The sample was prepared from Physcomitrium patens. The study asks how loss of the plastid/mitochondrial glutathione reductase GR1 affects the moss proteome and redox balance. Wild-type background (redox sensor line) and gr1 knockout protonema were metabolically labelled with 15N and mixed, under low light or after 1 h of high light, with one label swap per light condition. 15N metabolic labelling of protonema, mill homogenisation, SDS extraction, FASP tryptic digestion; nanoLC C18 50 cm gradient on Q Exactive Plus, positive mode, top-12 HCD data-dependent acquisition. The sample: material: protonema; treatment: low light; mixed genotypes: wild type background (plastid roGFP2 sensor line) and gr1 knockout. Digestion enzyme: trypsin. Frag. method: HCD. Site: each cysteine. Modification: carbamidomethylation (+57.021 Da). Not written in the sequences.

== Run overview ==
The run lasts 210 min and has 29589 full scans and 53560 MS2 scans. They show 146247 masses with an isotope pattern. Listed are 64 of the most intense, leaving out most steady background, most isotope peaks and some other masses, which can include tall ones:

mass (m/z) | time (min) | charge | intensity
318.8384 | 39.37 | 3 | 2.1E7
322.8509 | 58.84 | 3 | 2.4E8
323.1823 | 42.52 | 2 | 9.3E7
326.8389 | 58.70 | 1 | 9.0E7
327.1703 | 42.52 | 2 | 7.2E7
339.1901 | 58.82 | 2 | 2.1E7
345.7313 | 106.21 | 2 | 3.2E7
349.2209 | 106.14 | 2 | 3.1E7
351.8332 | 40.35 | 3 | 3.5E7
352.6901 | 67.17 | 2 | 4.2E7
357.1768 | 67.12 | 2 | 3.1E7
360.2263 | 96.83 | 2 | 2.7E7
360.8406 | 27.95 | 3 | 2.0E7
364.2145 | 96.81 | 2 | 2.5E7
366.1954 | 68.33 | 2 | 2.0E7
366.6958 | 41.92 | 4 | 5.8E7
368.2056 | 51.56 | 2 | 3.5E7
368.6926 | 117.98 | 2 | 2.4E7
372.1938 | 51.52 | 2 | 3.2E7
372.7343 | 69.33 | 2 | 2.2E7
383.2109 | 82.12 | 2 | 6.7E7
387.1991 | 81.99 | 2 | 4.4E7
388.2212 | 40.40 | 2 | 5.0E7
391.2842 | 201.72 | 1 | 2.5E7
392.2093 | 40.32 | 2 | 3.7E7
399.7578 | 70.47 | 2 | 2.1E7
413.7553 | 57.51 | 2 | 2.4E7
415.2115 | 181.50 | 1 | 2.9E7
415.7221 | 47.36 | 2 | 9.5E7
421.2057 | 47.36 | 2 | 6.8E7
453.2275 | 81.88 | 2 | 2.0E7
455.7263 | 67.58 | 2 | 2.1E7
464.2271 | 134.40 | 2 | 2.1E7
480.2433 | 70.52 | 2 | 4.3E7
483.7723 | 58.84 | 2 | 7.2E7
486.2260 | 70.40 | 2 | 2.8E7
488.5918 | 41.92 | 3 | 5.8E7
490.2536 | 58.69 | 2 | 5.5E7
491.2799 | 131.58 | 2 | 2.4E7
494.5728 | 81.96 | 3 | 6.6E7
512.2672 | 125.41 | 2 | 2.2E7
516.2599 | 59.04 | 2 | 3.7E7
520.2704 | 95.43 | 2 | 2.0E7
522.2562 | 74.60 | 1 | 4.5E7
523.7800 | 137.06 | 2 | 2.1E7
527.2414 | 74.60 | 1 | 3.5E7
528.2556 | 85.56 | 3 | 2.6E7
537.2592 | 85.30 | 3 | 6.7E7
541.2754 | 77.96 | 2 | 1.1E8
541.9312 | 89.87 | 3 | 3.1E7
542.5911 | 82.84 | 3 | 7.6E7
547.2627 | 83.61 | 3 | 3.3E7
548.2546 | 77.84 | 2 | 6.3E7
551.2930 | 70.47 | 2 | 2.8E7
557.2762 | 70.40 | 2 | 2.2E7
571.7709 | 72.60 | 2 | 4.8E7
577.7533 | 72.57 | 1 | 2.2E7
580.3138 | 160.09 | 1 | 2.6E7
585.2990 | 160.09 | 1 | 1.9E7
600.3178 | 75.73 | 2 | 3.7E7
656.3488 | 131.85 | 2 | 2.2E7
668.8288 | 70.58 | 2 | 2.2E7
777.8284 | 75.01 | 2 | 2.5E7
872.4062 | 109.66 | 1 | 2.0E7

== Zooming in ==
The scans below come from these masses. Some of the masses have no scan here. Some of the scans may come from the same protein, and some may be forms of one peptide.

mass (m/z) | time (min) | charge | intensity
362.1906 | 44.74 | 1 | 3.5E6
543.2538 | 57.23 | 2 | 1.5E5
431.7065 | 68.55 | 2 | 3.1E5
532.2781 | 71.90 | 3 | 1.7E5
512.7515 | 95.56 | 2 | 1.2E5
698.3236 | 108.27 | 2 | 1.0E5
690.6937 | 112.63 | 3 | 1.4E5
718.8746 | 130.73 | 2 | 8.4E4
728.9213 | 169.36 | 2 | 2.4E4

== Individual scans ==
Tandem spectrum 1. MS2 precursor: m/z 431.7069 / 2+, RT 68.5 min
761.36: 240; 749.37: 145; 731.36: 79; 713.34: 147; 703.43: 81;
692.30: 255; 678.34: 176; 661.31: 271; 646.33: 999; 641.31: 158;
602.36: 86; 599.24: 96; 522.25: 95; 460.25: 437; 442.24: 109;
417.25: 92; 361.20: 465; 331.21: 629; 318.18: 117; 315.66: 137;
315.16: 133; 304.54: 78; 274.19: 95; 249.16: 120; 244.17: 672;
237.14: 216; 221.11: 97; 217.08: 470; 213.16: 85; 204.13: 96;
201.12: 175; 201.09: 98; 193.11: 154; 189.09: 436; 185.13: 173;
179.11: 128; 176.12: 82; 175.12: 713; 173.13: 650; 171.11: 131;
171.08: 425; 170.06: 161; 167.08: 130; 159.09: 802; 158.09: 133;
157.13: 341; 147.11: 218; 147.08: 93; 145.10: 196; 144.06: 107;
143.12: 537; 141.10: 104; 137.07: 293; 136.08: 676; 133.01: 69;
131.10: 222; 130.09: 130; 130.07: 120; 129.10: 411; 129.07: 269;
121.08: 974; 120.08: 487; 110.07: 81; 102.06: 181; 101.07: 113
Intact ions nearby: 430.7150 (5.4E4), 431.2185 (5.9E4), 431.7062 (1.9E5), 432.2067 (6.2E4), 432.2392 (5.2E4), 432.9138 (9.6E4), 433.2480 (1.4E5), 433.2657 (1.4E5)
Labelled peaks: [(175.12, "y1 +R"), (274.19, "y2 +V"), (331.21, "y3 +G"), (460.25, "y4 +E"), (646.33, "y5 +W"), (761.36, "y6 +D"), (217.08, "b2 +TD"), (158.09, "y1-NH3"), (442.24, "y4-H2O"), (315.16, "y5-NH3²⁺"), (189.09, "a2"), (102.06, "E immonium"), (159.09, "W immonium")]
Interpretation: TDWEGVR
Estimated probability: 99%

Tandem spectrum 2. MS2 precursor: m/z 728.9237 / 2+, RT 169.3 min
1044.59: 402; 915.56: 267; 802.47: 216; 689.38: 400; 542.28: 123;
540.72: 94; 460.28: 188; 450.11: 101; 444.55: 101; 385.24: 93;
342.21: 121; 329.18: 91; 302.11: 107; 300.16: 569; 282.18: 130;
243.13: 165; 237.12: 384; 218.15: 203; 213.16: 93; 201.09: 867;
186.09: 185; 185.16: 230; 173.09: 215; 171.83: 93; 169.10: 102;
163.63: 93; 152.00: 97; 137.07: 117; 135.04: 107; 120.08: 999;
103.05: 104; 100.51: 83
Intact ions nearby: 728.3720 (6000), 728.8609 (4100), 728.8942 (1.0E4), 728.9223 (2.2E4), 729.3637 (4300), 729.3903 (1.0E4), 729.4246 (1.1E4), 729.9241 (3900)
Labelled peaks: [(218.15, "y2 +AK"), (460.28, "y4 +LE"), (689.38, "y6 +TQ"), (802.47, "y7 +I"), (915.56, "y8 +L"), (1044.59, "y9 +E"), (201.09, "b2 +AE"), (300.16, "b3 +V"), (542.28, "b5 +IE"), (329.18, "y3-H2O"), (173.09, "a2"), (185.16, "internal VI-CO"), (213.16, "internal VI"), (243.13, "internal IE")]
Interpretation: AEVIELITQLEAK
Estimated probability: 90%

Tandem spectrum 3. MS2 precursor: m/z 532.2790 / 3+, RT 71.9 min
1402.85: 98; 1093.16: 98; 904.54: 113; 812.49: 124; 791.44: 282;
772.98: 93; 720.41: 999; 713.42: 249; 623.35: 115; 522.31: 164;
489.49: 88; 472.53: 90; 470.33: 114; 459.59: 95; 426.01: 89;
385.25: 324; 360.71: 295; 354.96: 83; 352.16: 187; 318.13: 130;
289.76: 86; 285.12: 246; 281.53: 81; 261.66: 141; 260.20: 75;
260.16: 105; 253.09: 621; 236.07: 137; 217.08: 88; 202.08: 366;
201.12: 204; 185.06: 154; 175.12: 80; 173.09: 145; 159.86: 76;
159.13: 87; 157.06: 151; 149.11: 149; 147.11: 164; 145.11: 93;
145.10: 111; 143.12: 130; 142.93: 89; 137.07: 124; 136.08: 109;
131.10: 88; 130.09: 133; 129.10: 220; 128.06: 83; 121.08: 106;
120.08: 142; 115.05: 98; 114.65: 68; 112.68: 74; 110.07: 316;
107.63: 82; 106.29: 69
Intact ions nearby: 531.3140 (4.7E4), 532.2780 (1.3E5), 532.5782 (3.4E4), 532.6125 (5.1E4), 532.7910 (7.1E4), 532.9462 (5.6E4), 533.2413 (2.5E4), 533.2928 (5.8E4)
Labelled peaks: [(175.12, "y1 +R"), (385.25, "y3 +PI"), (522.31, "y4 +H"), (261.66, "y4²⁺"), (720.41, "y6 +PT"), (360.71, "y6²⁺"), (791.44, "y7 +A"), (904.54, "y8 +L"), (202.08, "b2 +SN"), (185.06, "b2-NH3"), (285.12, "b3-H2O"), (318.13, "internal TTD"), (110.07, "H immonium")]
Interpretation: SNTATTDLAPTHPIR
Estimated probability: 99%

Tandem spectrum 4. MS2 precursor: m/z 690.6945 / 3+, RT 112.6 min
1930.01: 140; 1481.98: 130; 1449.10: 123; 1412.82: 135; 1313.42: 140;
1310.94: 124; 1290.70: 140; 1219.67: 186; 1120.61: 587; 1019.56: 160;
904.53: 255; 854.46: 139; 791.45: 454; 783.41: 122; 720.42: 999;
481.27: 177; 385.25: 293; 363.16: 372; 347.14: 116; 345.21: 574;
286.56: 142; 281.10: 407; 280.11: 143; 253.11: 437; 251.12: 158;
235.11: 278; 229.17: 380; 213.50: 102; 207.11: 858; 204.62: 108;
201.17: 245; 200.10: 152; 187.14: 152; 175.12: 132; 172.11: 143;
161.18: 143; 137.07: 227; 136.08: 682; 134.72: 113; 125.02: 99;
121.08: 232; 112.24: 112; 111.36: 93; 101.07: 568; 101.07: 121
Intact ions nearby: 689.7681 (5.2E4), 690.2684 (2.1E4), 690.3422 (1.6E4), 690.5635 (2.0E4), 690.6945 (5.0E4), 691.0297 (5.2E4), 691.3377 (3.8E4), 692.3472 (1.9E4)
Labelled peaks: [(175.12, "y1 +R"), (385.25, "y3 +PI"), (720.42, "y6 +PTH"), (791.45, "y7 +A"), (904.53, "y8 +L"), (1019.56, "y9 +D"), (1120.61, "y10 +T"), (1219.67, "y11 +V"), (1290.70, "y12 +A"), (783.41, "y15²⁺ +SST"), (854.46, "y17²⁺ +AA"), (235.11, "b2 +AY"), (363.16, "b3 +Q"), (207.11, "a2"), (172.11, "internal QA-CO"), (200.10, "internal QA"), (101.07, "Q immonium"), (136.08, "Y immonium")]
Interpretation: AYQAASSTAVTDLAPTHPIR
Estimated probability: 99%

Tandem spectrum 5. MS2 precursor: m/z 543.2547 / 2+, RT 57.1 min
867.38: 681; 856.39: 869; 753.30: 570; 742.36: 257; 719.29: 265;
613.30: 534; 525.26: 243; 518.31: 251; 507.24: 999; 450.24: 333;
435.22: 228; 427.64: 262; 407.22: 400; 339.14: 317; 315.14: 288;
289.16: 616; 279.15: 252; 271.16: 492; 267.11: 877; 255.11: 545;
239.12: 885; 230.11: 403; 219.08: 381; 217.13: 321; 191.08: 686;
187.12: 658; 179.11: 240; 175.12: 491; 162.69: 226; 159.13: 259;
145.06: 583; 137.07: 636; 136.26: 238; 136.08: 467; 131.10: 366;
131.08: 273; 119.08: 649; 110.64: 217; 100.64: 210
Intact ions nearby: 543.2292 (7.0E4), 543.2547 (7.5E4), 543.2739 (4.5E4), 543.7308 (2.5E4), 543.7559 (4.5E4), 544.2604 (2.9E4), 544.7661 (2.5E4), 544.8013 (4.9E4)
Labelled peaks: [(175.12, "y1 +R"), (450.24, "y3 +FQ"), (613.30, "y4 +Y"), (742.36, "y5 +E"), (856.39, "y6 +N"), (230.11, "b2 +TQ"), (136.08, "Y immonium")]
Interpretation: TQNEYFQR
Estimated probability: 90%

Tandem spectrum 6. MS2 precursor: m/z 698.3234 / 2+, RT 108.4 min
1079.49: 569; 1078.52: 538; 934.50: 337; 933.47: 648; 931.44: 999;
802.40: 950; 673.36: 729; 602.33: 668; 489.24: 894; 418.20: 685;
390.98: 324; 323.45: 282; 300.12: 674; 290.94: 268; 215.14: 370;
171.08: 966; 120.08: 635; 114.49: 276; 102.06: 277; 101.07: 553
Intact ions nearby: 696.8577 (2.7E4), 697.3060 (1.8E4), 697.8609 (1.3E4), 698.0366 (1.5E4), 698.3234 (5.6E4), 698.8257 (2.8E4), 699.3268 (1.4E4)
Labelled peaks: [(418.20, "y4"), (489.24, "y5 +A"), (602.33, "y6 +I"), (673.36, "y7 +A"), (802.40, "y8 +E"), (931.44, "y9 +E"), (1078.52, "y10 +F"), (171.08, "b2-H2O"), (300.12, "b3-H2O"), (102.06, "E immonium"), (120.08, "F immonium")]
Interpretation: STEFEEAIAGGER
Estimated probability: 99%

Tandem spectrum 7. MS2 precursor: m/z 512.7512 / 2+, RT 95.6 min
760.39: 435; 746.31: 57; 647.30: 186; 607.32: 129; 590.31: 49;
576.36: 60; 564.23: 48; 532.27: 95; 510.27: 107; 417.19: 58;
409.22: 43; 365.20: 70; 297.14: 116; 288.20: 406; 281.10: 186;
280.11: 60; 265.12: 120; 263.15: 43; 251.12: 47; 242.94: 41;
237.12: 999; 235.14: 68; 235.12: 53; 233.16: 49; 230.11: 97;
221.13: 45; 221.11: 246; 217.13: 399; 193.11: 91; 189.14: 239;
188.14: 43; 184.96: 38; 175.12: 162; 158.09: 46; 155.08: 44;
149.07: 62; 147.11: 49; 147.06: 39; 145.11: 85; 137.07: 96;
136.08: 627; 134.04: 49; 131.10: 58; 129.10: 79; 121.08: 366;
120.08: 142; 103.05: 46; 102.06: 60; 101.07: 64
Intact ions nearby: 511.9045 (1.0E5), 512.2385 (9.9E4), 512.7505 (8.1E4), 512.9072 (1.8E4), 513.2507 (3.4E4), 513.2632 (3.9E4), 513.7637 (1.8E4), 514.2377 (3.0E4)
Labelled peaks: [(175.12, "y1 +R"), (288.20, "y2 +L"), (532.27, "y4 +ED"), (647.30, "y5 +D"), (760.39, "y6 +L"), (265.12, "b2 +TY"), (158.09, "y1-NH3"), (237.12, "a2"), (102.06, "E immonium"), (136.08, "Y immonium")]
Interpretation: TYLDEDLR
Estimated probability: 99%

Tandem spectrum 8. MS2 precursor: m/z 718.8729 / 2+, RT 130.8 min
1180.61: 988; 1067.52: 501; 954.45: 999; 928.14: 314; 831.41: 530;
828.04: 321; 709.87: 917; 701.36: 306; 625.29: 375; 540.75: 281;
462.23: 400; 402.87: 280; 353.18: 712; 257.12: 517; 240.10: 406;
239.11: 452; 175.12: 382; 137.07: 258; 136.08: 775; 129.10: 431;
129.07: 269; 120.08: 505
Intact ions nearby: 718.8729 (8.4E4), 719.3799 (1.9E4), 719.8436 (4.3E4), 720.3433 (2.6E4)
Labelled peaks: [(175.12, "y1 +R"), (462.23, "y4 +GTE"), (625.29, "y5 +Y"), (954.45, "y8 +DTL"), (1067.52, "y9 +I"), (1180.61, "y10 +L"), (257.12, "b2 +QQ"), (239.11, "b2-H2O"), (240.10, "b2-NH3"), (353.18, "b3-NH3"), (709.87, "p-H2O²⁺"), (136.08, "Y immonium")]
Interpretation: QQLIDTLYGTER
Estimated probability: 99%

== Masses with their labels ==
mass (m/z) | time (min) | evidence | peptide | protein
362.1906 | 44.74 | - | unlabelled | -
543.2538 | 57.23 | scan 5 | TQNEYFQR | Sec16 Sec23-binding domain-containing protein (A0A2K1LA85)
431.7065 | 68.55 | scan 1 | TDWEGVR | NAD(P)-binding domain-containing protein (A0A2K1IZZ3)
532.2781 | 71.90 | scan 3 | SNTATTDLAPTHPIR | 14-3-3 domain-containing protein (A0A7I4EYS6)
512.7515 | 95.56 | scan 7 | TYLDEDLR | Plastid lipid-associated protein/fibrillin conserved domain-containing protein (A0A2K1JBW0)
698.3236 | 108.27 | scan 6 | STEFEEAIAGGER | Sec16 Sec23-binding domain-containing protein (A0A2K1LA85)
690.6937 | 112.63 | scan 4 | AYQAASSTAVTDLAPTHPIR | a variant or close relative of 14-3-3 domain-containing protein (A0A7I4EYS6)
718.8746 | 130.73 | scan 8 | QQLIDTLYGTER | Plastid lipid-associated protein/fibrillin conserved domain-containing protein (A0A2K1JBW0)
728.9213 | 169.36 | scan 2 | AEVIELITQLEAK | Plastid lipid-associated protein/fibrillin conserved domain-containing protein (A0A2K1JBW0)

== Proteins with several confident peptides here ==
- Scans 2, 7 and 8: 3 peptides of Plastid lipid-associated protein/fibrillin conserved domain-containing protein (LOC112292054, A0A2K1JBW0). These scans cover residues 159-170, 180-192 and 352-359 of its 380 residues.
- Scans 3 and 4: 2 peptides of 14-3-3 domain-containing protein (LOC112287935, A0A7I4EYS6) or of its close relatives.
- Scans 5 and 6: 2 peptides of Sec16 Sec23-binding domain-containing protein (LOC112283956, A0A2K1LA85). These scans cover residues 419-431 and 628-635 of its 1166 residues.